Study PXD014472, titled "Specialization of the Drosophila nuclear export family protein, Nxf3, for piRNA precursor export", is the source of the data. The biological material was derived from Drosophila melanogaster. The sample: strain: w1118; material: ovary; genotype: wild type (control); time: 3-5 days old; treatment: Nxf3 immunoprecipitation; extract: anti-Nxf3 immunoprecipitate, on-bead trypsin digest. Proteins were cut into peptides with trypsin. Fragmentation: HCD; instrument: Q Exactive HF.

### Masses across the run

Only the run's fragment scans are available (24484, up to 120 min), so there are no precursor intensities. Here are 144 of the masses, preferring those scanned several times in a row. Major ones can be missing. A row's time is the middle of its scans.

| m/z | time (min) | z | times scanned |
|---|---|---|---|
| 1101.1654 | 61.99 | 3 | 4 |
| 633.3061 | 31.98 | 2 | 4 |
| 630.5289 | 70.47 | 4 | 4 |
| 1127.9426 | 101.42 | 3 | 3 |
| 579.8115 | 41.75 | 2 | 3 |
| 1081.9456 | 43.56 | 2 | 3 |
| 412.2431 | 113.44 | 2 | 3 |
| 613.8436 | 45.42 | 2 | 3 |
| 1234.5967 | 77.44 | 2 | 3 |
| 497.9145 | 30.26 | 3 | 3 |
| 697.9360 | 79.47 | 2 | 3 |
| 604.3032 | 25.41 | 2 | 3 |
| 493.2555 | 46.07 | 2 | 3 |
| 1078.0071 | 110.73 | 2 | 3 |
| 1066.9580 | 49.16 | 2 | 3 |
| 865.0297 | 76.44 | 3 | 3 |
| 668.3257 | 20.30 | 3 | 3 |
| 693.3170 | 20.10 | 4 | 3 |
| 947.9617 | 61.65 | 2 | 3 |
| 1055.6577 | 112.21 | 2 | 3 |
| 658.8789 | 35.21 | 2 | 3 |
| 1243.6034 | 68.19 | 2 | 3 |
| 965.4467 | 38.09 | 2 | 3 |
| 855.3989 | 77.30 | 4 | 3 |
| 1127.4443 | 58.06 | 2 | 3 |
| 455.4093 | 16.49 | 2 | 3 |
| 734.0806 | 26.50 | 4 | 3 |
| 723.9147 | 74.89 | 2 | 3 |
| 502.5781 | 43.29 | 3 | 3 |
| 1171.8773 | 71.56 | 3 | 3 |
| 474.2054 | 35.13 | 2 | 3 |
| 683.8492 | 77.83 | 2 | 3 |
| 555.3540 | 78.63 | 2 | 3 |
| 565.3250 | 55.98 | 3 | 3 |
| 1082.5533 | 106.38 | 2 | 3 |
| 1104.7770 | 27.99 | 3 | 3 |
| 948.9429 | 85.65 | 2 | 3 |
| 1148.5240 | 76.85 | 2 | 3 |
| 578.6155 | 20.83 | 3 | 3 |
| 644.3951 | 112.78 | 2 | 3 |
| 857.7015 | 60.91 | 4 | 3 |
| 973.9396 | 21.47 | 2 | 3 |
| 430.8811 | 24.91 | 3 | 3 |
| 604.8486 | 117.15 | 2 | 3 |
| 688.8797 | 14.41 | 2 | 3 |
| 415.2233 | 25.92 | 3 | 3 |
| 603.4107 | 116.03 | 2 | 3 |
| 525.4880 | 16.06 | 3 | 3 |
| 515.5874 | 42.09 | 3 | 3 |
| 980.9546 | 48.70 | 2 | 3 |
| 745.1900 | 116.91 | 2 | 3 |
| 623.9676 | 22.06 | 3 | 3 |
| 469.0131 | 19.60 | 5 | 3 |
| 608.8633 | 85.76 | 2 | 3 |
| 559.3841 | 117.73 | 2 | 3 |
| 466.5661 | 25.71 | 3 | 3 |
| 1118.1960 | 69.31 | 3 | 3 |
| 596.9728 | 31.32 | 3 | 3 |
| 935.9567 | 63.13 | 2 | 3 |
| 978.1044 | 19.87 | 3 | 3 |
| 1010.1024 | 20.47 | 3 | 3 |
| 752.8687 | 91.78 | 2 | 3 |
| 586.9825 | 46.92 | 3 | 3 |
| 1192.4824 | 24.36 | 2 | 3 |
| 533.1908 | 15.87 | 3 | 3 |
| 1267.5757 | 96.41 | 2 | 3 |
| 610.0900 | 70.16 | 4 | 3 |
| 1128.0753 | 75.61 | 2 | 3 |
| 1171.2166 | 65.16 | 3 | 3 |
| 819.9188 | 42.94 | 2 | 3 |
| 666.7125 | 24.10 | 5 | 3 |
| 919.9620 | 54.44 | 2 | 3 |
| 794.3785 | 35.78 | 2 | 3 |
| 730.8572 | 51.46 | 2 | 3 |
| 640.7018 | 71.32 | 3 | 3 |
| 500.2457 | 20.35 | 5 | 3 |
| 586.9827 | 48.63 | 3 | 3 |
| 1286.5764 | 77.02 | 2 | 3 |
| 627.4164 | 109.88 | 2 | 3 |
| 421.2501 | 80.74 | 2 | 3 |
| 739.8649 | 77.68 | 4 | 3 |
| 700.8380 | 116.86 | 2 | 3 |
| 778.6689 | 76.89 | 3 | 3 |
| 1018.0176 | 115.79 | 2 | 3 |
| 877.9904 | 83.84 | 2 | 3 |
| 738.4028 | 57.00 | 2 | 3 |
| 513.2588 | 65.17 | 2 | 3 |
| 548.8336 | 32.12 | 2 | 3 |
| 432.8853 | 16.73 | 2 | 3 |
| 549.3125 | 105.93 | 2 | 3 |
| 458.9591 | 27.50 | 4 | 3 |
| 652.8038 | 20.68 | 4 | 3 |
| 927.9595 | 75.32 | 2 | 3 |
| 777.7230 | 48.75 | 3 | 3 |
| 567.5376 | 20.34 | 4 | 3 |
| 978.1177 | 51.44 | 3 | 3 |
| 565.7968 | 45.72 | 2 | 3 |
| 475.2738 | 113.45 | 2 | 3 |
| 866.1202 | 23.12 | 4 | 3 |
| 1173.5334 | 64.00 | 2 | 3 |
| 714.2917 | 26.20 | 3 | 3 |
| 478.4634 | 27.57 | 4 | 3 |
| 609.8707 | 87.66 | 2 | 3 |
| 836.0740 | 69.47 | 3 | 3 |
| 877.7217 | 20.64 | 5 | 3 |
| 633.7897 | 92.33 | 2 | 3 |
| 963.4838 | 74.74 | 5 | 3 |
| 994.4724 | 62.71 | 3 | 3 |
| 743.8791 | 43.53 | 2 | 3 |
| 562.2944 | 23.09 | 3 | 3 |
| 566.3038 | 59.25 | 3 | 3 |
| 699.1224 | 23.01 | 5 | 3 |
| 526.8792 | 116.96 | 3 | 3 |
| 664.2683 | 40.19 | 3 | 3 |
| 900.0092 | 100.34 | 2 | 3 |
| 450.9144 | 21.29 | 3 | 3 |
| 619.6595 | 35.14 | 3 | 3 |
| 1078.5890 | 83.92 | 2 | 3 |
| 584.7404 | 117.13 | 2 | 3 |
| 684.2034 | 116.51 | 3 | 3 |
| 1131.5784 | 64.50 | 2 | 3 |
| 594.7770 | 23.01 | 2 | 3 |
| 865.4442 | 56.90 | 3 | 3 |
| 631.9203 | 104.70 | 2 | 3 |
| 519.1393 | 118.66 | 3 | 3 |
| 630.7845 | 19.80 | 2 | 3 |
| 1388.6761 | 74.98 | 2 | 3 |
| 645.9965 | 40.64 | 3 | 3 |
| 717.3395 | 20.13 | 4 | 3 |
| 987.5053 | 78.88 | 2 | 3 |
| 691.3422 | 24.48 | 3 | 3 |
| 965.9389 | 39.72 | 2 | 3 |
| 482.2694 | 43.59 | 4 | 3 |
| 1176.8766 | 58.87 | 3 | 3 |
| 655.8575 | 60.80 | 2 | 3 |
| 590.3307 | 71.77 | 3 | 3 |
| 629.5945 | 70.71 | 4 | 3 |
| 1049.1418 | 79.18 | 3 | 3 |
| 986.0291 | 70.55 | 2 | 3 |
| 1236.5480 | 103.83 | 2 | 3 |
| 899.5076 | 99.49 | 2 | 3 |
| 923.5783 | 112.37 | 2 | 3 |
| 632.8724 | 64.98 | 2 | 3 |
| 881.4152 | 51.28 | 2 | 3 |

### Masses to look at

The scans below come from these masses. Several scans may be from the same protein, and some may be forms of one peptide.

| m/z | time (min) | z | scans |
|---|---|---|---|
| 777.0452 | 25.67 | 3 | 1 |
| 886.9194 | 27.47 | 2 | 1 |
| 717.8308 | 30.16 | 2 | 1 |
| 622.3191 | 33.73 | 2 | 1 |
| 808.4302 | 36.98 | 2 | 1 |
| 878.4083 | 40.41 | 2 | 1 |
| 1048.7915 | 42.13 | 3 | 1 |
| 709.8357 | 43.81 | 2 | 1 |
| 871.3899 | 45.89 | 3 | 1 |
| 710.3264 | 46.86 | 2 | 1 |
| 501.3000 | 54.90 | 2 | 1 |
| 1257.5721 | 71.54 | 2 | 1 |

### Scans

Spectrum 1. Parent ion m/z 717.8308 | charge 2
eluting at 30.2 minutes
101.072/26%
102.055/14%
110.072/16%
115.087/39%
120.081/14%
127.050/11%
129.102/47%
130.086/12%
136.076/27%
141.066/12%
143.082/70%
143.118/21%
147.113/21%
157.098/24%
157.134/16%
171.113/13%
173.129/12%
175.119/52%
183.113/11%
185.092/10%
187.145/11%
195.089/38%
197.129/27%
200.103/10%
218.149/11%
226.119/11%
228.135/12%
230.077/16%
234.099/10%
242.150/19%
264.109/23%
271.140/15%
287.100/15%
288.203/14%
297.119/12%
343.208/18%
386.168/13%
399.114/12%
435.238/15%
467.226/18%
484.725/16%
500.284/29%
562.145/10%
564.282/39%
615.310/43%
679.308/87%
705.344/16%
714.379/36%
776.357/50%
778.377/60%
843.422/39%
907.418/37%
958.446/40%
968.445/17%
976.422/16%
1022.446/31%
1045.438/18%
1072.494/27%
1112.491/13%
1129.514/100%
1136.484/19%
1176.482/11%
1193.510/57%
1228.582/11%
Interpreted peaks: immonium E 102.055, a2 115.087, b2 143.082, y1 175.119, internal-AVG 228.135, b3 242.150, internal-VGN 271.140, internal-GND 287.100, y2 288.203, internal-VGND 386.168, y3 435.238, y4-CH4SO 500.284, y4 564.282, y5-CH4SO 615.310, y5 679.308, y6-CH4SO 714.379, y6 778.377, y7-CH4SO 843.422, y7 907.418, y8-CH4SO 958.446, y8 1022.446, y9-CH4SO 1072.494, y10-CH4SO 1129.514, y9 1136.484, y10-NH3 1176.482, y10 1193.510, y11-CH4SO 1228.582
Likeliest peptide: AAVGNDEVDEM(+15.99)LR
Assignment confidence: near certain
Source protein: Defective chorion protein, FC177 isoform (dec, P18171)

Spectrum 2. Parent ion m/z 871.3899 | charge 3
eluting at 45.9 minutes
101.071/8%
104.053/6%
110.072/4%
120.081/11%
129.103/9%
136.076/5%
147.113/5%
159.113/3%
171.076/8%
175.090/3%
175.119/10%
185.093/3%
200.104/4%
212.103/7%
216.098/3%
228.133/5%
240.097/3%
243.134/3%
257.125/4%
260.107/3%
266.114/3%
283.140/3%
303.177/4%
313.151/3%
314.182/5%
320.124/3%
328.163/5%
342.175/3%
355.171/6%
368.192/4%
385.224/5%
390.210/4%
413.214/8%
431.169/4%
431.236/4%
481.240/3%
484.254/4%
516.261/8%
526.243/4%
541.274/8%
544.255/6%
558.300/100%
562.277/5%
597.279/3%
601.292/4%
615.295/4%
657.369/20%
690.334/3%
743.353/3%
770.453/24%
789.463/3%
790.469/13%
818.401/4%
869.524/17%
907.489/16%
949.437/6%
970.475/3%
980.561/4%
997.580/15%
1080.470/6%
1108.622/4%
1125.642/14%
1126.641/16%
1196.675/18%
Interpreted peaks: immonium Q 101.071, immonium M 104.053, y1 175.119, b2 243.134, y2 303.177, y3 431.236, y4 562.277, y5 690.334, y6 818.401, y7 949.437, y8 1080.470
Likeliest peptide: IEQAQQMAQQN(+0.98)QMMMQQMQQR with an M+2 precursor
Assignment confidence: long shot
Alternatives: IEQAQQMAQQNQMMMQQMQQR with an M+3 precursor (long shot); IEQAQQ(+0.98)MAQQNQMMMQQMQQR with an M+2 precursor (long shot); IEQAQ(+0.98)QMAQQNQMMMQQMQQR with an M+2 precursor (long shot)
Source protein: Defective chorion protein, FC177 isoform (dec, P18171), if the peptide is right

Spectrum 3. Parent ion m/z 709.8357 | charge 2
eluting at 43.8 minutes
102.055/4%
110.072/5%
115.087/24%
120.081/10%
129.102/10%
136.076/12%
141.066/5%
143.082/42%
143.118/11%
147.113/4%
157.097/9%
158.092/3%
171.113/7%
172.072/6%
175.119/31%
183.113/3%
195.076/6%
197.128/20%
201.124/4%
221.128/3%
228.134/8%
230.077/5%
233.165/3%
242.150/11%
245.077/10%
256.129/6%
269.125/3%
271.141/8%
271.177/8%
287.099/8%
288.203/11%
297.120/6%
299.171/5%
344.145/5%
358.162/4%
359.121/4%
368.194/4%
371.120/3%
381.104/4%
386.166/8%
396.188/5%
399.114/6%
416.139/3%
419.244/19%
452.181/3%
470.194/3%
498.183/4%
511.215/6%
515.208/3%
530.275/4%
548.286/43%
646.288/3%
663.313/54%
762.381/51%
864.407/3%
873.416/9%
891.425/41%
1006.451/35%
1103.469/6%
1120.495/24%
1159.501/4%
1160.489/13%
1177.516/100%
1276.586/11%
Compared with scan 1, this peptide measures about 15.99 Da lighter. Recurring here: scan 1's b2, b3, y1 and y2. Moved by the same mass: that scan's y3 to 419.244, y4 to 548.286, y5 to 663.313, y6 to 762.381, y7 to 891.425.
Interpreted peaks: immonium E 102.055, a2 115.087, internal-VG-CO 129.102, b2 143.082, internal-AV-CO 143.118, internal-VG 157.097, y1-NH3 158.092, internal-AV 171.113, internal-GN 172.072, y1 175.119, internal-AVG 228.134, internal-ND 230.077, b3 242.150, internal-DE 245.077, internal-VGN 271.141, y2-NH3 271.177, internal-GND 287.099, y2 288.203, b4 299.171, internal-DEV 344.145, internal-NDE 359.121, internal-VGND 386.166, b5-NH3 396.188, internal-GNDE 416.139, y3 419.244, b6-NH3 511.215, y4-H2O 530.275, y4 548.286, y5-NH3 646.288, y5 663.313, y6 762.381, y7-H2O 873.416, y7 891.425, y8 1006.451, y9-NH3 1103.469, y9 1120.495, y10-H2O 1159.501, y10-NH3 1160.489, y10 1177.516, y11 1276.586
Likeliest peptide: AAVGNDEVDEMLR
Assignment confidence: near certain
Source protein: Defective chorion protein, FC177 isoform (dec, P18171)

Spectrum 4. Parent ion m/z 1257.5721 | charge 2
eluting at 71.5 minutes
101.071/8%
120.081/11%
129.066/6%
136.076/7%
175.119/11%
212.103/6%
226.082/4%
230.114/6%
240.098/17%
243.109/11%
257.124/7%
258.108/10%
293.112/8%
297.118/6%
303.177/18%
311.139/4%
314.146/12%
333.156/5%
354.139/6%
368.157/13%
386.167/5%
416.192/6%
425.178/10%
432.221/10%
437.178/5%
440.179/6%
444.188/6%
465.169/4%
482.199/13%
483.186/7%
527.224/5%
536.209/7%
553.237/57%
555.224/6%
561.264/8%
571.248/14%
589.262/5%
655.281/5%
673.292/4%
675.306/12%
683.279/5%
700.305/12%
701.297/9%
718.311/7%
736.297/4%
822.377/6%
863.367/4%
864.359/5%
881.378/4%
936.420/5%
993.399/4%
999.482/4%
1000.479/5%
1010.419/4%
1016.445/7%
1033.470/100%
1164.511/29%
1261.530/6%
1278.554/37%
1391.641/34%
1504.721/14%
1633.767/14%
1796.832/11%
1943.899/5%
Interpreted peaks: immonium Q 101.071, immonium F 120.081, immonium Y 136.076, y1 175.119, internal-PN 212.103, a2 230.114, b2-H2O 240.098, internal-QN 243.109, internal-QQ 257.124, b2 258.108, internal-YE 293.112, y2 303.177, internal-FY 311.139, internal-QNA 314.146, internal-NAF 333.156, b3-H2O 368.157, b3 386.167, y3 432.221, internal-FYE 440.179, b4-H2O 482.199, b4-NH3 483.186, b5-H2O 553.237, y4 561.264, b5 571.248, y5 675.306, b6-H2O 700.305, b6 718.311, y6 822.377, b7-H2O 863.367, b7-NH3 864.359, b7 881.378, y7 936.420, b8-NH3 993.399, b8 1010.419, y8-NH3 1016.445, y8 1033.470, y9 1164.511, y10-NH3 1261.530, y10 1278.554, y11 1391.641, y12 1504.721, y13 1633.767, y14 1796.832, y15 1943.899
Likeliest peptide: EQQNAFYEILNMPNFNEEQR
Assignment confidence: likely

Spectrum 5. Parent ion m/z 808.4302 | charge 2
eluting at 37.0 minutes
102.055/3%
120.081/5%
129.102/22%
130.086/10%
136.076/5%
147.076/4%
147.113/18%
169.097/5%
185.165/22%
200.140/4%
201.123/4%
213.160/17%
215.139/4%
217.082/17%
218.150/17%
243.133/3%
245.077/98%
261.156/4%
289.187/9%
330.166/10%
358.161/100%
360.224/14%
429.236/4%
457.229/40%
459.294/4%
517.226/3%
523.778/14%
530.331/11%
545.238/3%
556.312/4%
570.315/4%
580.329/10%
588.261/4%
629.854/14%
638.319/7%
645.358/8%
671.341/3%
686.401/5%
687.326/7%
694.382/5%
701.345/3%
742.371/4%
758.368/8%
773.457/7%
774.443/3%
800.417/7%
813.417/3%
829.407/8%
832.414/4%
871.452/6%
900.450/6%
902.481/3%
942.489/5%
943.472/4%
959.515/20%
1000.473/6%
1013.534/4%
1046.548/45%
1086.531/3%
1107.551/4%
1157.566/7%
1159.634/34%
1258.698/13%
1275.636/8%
Interpreted peaks: immonium E 102.055, y1-H2O 129.102, y1-NH3 130.086, y1 147.113, internal-IV-CO 185.165, y2-H2O 200.140, y2-NH3 201.123, internal-IV 213.160, internal-EI-CO 215.139, a2 217.082, y2 218.150, internal-EI 243.133, b2 245.077, y3 289.187, a3 330.166, b3 358.161, y4 360.224, a4 429.236, b4 457.229, y5 459.294, y11(2+) 523.778, y6 530.331, b5 570.315, y13(2+) 629.854, y7 645.358, y14(2+) 686.401, y8 773.457, y10-NH3 942.489, y10 959.515, y11 1046.548, b10 1086.531, b11 1157.566, y12 1159.634, y13 1258.698
Likeliest peptide: DEIVISGEKDAVAAAK
Assignment confidence: near certain
Source protein: Dodeca-satellite-binding protein 1, isoform A (Dp1, Q7KN75)

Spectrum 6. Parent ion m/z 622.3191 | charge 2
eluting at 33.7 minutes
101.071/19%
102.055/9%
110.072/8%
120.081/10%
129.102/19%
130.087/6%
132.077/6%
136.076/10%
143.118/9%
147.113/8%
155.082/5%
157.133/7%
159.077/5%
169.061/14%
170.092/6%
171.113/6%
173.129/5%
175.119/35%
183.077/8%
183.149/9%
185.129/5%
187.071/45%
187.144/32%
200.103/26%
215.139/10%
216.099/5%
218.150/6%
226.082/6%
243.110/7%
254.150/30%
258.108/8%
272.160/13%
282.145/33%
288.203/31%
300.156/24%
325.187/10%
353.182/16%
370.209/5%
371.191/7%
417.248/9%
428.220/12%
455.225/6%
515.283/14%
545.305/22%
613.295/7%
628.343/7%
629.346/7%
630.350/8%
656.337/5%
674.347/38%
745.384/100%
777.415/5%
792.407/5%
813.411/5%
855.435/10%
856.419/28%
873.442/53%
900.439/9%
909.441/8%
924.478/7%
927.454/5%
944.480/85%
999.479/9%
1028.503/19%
Interpreted peaks: immonium Q 101.071, a1 102.055, internal-GI-CO 143.118, internal-IA-CO 157.133, a2 159.077, b2-H2O 169.061, internal-GI 171.113, y1 175.119, internal-IA 185.129, b2 187.071, internal-AQ 200.103, internal-EQ 258.108, a3 272.160, b3-H2O 282.145, y2 288.203, b3 300.156, b4-H2O 353.182, internal-GIAQ 370.209, b4 371.191, y3 417.248, y7-H2O(2+) 428.220, y4 545.305, y5-H2O 656.337, y5 674.347, y6 745.384, y7-H2O 855.435, y7-NH3 856.419, y7 873.442, y8-NH3 927.454, y8 944.480
Likeliest peptide: EGIAQAEQEIR
Assignment confidence: near certain
Source protein: Dodeca-satellite-binding protein 1, isoform A (Dp1, Q7KN75)

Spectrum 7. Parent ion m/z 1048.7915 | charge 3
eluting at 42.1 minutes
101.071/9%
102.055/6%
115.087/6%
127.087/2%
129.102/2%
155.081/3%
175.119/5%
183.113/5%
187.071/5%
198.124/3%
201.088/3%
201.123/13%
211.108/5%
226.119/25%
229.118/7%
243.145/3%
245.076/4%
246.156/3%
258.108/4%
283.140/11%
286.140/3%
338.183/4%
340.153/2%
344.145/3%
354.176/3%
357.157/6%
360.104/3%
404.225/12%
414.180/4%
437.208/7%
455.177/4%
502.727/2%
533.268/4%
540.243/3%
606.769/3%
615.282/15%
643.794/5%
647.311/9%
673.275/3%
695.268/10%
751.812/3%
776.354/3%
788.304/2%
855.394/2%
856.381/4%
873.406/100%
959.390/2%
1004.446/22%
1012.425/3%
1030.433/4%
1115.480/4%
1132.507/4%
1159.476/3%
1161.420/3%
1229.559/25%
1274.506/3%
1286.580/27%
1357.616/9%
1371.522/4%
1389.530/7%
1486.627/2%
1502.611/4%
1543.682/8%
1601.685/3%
Interpreted peaks: immonium Q 101.071, a1 102.055, internal-GP-CO 127.087, internal-GP 155.081, y1 175.119, internal-GE 187.071, internal-PQ-CO 198.124, internal-AE 201.088, a2 201.123, b2-H2O 211.108, internal-PQ 226.119, b2 229.118, internal-NK 243.145, internal-ED 245.076, y2 246.156, internal-GEA 258.108, internal-GPQ 283.140, internal-VGE 286.140, b3-H2O 340.153, internal-VED 344.145, internal-AGPQ 354.176, internal-PQM 357.157, internal-DED 360.104, y4 404.225, internal-GPQM 414.180, y8(2+) 437.208, b4-H2O 455.177, y9(2+) 502.727, y5 533.268, y11-NH3(2+) 606.769, y11(2+) 615.282, y12(2+) 643.794, y6 647.311, b12(2+) 695.268, b13(2+) 751.812, y7 776.354, y8-H2O 855.394, y8-NH3 856.381, y8 873.406, b8 959.390, y9 1004.446, b9-H2O 1012.425, b9 1030.433, y10-NH3 1115.480, y10 1132.507, b10 1159.476, y11 1229.559, b11 1274.506, y12 1286.580, y13 1357.616, b12-H2O 1371.522, b12 1389.530, b13 1502.611, y15 1543.682, b14 1601.685
Likeliest peptide: EVEDEDNKAEDDLVGEAGPQMPENEGTAR
Assignment confidence: near certain
Source protein: Defective chorion protein, FC177 isoform (dec, P18171)

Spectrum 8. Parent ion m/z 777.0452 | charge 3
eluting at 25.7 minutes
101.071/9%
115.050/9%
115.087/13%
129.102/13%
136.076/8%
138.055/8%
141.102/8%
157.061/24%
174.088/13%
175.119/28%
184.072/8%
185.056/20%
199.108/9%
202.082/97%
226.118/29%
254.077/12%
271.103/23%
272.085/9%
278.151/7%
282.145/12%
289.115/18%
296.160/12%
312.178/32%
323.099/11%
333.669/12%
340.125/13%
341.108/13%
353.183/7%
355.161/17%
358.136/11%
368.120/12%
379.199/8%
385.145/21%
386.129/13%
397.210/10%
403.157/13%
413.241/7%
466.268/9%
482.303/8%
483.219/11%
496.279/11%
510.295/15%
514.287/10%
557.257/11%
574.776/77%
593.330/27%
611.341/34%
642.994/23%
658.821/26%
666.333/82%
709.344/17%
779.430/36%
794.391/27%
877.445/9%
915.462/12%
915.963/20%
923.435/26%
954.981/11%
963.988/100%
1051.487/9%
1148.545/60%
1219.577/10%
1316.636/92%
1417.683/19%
Interpreted peaks: immonium Q 101.071, a2 174.088, y1 175.119, b2-H2O 184.072, b2-NH3 185.056, internal-PT 199.108, b2 202.082, internal-PQ 226.118, b3-H2O 271.103, b3-NH3 272.085, internal-PPT-H2O 278.151, b3 289.115, internal-PPT 296.160, y2 312.178, y5(2+) 333.669, internal-PQE 355.161, b4-H2O 385.145, b4-NH3 386.129, internal-PPTT 397.210, b4 403.157, internal-PTTL 413.241, internal-PQEQ 483.219, internal-PPTTL 510.295, internal-PTTLT 514.287, y9(2+) 574.776, internal-PPTTLT 611.341, y11(2+) 658.821, y5 666.333, y12(2+) 709.344, y6 794.391, y16(2+) 915.462, y16(2+) isotope 915.963, y7 923.435, y17-H2O(2+) 954.981, y17(2+) 963.988, y8 1051.487, y9 1148.545, y10 1219.577, y11 1316.636, y12 1417.683
Likeliest peptide: SNSNPPTTLTPAPQEQPQEHR
Assignment confidence: near certain
Source protein: Defective chorion protein, FC177 isoform (dec, P18171)

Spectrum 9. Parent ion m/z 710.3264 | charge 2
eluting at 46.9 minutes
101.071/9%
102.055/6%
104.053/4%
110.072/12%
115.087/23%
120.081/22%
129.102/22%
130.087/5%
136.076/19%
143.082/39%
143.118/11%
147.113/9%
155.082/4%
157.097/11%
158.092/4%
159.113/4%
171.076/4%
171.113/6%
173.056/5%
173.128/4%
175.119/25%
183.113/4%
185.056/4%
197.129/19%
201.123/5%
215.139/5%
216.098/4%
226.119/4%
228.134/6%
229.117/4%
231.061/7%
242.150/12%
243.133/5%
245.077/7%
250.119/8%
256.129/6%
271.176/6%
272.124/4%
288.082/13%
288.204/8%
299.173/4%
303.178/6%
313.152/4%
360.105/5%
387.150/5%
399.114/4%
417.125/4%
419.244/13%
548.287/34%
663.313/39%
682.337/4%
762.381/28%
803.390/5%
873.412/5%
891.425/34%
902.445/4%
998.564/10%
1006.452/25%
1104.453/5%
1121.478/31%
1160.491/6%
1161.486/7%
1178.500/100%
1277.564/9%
Against scan 3, this peptide measures about 0.98 Da heavier. The peaks in common include that scan's y1, y2, y3, y4, y5, y6, y7 and y8. Shifted by that mass: that scan's y9 to 1121.478, y10 to 1178.500, y11 to 1277.564.
Interpreted peaks: immonium E 102.055, immonium M 104.053, a2 115.087, internal-VG-CO 129.102, b2 143.082, internal-AV-CO 143.118, internal-VG 157.097, y1-NH3 158.092, internal-AV 171.113, internal-GN(+0.98) 173.056, y1 175.119, internal-EV-CO 201.123, internal-AVG 228.134, internal-EV 229.117, internal-N(+0.98)D 231.061, b3 242.150, internal-DE 245.077, y2-NH3 271.176, internal-VGN(+0.98) 272.124, internal-GN(+0.98)D 288.082, y2 288.204, b4 299.173, internal-N(+0.98)DE 360.105, internal-VGN(+0.98)D 387.150, internal-GN(+0.98)DE 417.125, y3 419.244, y4 548.287, y5 663.313, y6 762.381, y7-H2O 873.412, y7 891.425, y8 1006.452, y9-NH3 1104.453, y9 1121.478, y10-H2O 1160.491, y10-H2O isotope 1161.486, y10 1178.500, y11 1277.564
Likeliest peptide: AAVGN(+0.98)DEVDEMLR
Assignment confidence: near certain
Source protein: Defective chorion protein, FC177 isoform (dec, P18171)

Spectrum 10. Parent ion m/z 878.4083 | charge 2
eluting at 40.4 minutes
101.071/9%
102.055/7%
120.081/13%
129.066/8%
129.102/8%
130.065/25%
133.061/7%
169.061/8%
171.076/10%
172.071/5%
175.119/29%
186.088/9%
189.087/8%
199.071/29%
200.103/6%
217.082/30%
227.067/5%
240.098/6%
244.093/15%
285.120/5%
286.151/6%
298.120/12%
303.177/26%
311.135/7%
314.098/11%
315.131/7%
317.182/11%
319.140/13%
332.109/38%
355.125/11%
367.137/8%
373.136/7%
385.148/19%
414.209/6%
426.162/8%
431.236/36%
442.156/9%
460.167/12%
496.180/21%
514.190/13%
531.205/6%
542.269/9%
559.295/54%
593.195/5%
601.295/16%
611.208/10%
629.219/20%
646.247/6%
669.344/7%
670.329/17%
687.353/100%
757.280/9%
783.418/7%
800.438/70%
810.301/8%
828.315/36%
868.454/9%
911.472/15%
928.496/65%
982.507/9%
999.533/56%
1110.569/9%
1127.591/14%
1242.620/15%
Interpreted peaks: immonium Q 101.071, immonium E 102.055, y1 175.119, internal-SE-CO 189.087, internal-SE-H2O 199.071, internal-QA 200.103, internal-SE 217.082, internal-DQ 244.093, y2-NH3 286.151, b2 298.120, y2 303.177, internal-SED-H2O 314.098, internal-DQA 315.131, internal-SED 332.109, internal-EDQ-H2O 355.125, b3-H2O 367.137, internal-EDQ 373.136, b3 385.148, y3-NH3 414.209, y3 431.236, internal-SEDQ 460.167, b4-H2O 496.180, b4 514.190, y4-NH3 542.269, y4 559.295, b5-H2O 611.208, b5 629.219, y5-NH3 670.329, y5 687.353, b6 757.280, y6-NH3 783.418, y6 800.438, b7-H2O 810.301, b7 828.315, y7-NH3 911.472, y7 928.496, y8-NH3 982.507, y8 999.533, y9-NH3 1110.569, y9 1127.591, y10 1242.620
Likeliest peptide: (-17.03)-QWSEDQAQIQQQQR
Assignment confidence: near certain
Source protein: Defective chorion protein, FC177 isoform (dec, P18171)

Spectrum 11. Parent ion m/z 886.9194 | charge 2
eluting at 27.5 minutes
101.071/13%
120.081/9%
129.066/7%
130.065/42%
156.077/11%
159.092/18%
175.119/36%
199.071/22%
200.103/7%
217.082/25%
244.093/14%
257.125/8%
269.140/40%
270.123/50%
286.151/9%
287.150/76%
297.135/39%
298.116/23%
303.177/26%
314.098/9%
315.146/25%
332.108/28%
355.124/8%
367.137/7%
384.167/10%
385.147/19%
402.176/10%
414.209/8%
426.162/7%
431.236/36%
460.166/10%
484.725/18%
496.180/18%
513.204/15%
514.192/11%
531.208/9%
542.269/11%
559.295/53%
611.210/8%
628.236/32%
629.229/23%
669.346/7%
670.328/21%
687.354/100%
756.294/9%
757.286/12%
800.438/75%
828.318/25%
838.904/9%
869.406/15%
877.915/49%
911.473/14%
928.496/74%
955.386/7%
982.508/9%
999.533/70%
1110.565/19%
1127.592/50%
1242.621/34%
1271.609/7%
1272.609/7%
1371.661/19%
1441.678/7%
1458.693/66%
Against scan 10, this peptide measures about 17.02 Da heavier. The peaks in common include that scan's y3, y4, y5, y6, y7, y8, y9 and y10. Moved by the same mass: scan 10's b2 to 315.146, b3 to 402.176.
Interpreted peaks: a1 101.071, immonium W 159.092, y1 175.119, internal-SE-H2O 199.071, internal-QA 200.103, internal-SE 217.082, internal-DQ 244.093, internal-QQ 257.125, y2-NH3 286.151, a2 287.150, b2-H2O 297.135, b2-NH3 298.116, y2 303.177, internal-SED-H2O 314.098, b2 315.146, internal-SED 332.108, b3-H2O 384.167, b3-NH3 385.147, b3 402.176, y3-NH3 414.209, y3 431.236, internal-SEDQ 460.166, b4-H2O 513.204, b4-NH3 514.192, y4-NH3 542.269, y4 559.295, b5-H2O 628.236, y5-NH3 670.328, y5 687.354, b6-H2O 756.294, b6-NH3 757.286, y6 800.438, b7-NH3 828.318, prec-H2O(2+) 877.915, y7-NH3 911.473, y7 928.496, b8-H2O 955.386, y8-NH3 982.508, y8 999.533, y9-NH3 1110.565, y9 1127.592, y10 1242.621, y11 1371.661, y12-NH3 1441.678, y12 1458.693
Likeliest peptide: QWSEDQAQIQQQQR
Assignment confidence: near certain
Source protein: Defective chorion protein, FC177 isoform (dec, P18171)

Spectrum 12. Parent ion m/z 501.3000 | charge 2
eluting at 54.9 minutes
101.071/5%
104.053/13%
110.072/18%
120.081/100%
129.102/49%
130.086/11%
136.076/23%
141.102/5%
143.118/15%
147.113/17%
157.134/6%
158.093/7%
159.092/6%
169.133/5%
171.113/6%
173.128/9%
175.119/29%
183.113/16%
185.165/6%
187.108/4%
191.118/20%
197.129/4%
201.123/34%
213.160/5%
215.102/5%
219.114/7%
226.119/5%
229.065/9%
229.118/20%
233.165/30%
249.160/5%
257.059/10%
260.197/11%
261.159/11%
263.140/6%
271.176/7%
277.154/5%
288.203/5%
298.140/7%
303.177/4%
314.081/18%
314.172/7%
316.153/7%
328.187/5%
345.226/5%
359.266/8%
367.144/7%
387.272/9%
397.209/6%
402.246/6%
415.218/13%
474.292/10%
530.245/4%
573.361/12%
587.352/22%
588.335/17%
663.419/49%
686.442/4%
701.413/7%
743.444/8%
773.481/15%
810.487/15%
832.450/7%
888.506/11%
Interpreted peaks: y1-H2O 129.102, y1-NH3 130.086, y1 147.113, a2 201.123, b2 229.118, y2 260.197, b3-H2O 298.140, internal-VDV 314.172, b3 316.153, internal-LVD 328.187, y3 359.266, internal-DSLV 415.218, y4 474.292, y5 573.361, y6 686.442, y7 773.481, y8 888.506
Likeliest peptide: LDSLVDVLK
Assignment confidence: near certain
Source protein: Defective chorion protein, FC177 isoform (dec, P18171)

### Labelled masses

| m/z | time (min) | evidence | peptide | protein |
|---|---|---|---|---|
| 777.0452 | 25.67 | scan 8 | SNSNPPTTLTPAPQEQPQEHR | dec |
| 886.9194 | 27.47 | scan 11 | QWSEDQAQIQQQQR | dec |
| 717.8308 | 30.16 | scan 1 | AAVGNDEVDEM(+15.99)LR | dec |
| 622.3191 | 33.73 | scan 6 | EGIAQAEQEIR | Dp1 |
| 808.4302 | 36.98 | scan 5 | DEIVISGEKDAVAAAK | Dp1 |
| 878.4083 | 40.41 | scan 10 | (-17.03)-QWSEDQAQIQQQQR | dec |
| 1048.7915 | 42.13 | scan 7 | EVEDEDNKAEDDLVGEAGPQMPENEGTAR | dec |
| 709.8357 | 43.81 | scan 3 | AAVGNDEVDEMLR | dec |
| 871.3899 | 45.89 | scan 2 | IEQAQQMAQQN(+0.98)QMMMQQMQQR with an M+2 precursor (only a guess) | dec, if the peptide is right |
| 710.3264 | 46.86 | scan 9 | AAVGN(+0.98)DEVDEMLR | dec |
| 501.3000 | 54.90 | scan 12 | LDSLVDVLK | dec |
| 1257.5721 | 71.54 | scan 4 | EQQNAFYEILNMPNFNEEQR (uncertain) | - |

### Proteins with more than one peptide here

- Scans 1, 3, 7, 8, 9, 10, 11 and 12: 5 peptides of Defective chorion protein, FC177 isoform (dec, P18171). These scans cover residues 771-784, 826-854, 925-937, 962-982 and 1520-1528 of its 1590 residues. Scan 2 may belong here too.
- Scans 5 and 6: 2 peptides of Dodeca-satellite-binding protein 1, isoform A (Dp1, Q7KN75). These scans cover residues 221-231 and 284-299 of its 1301 residues.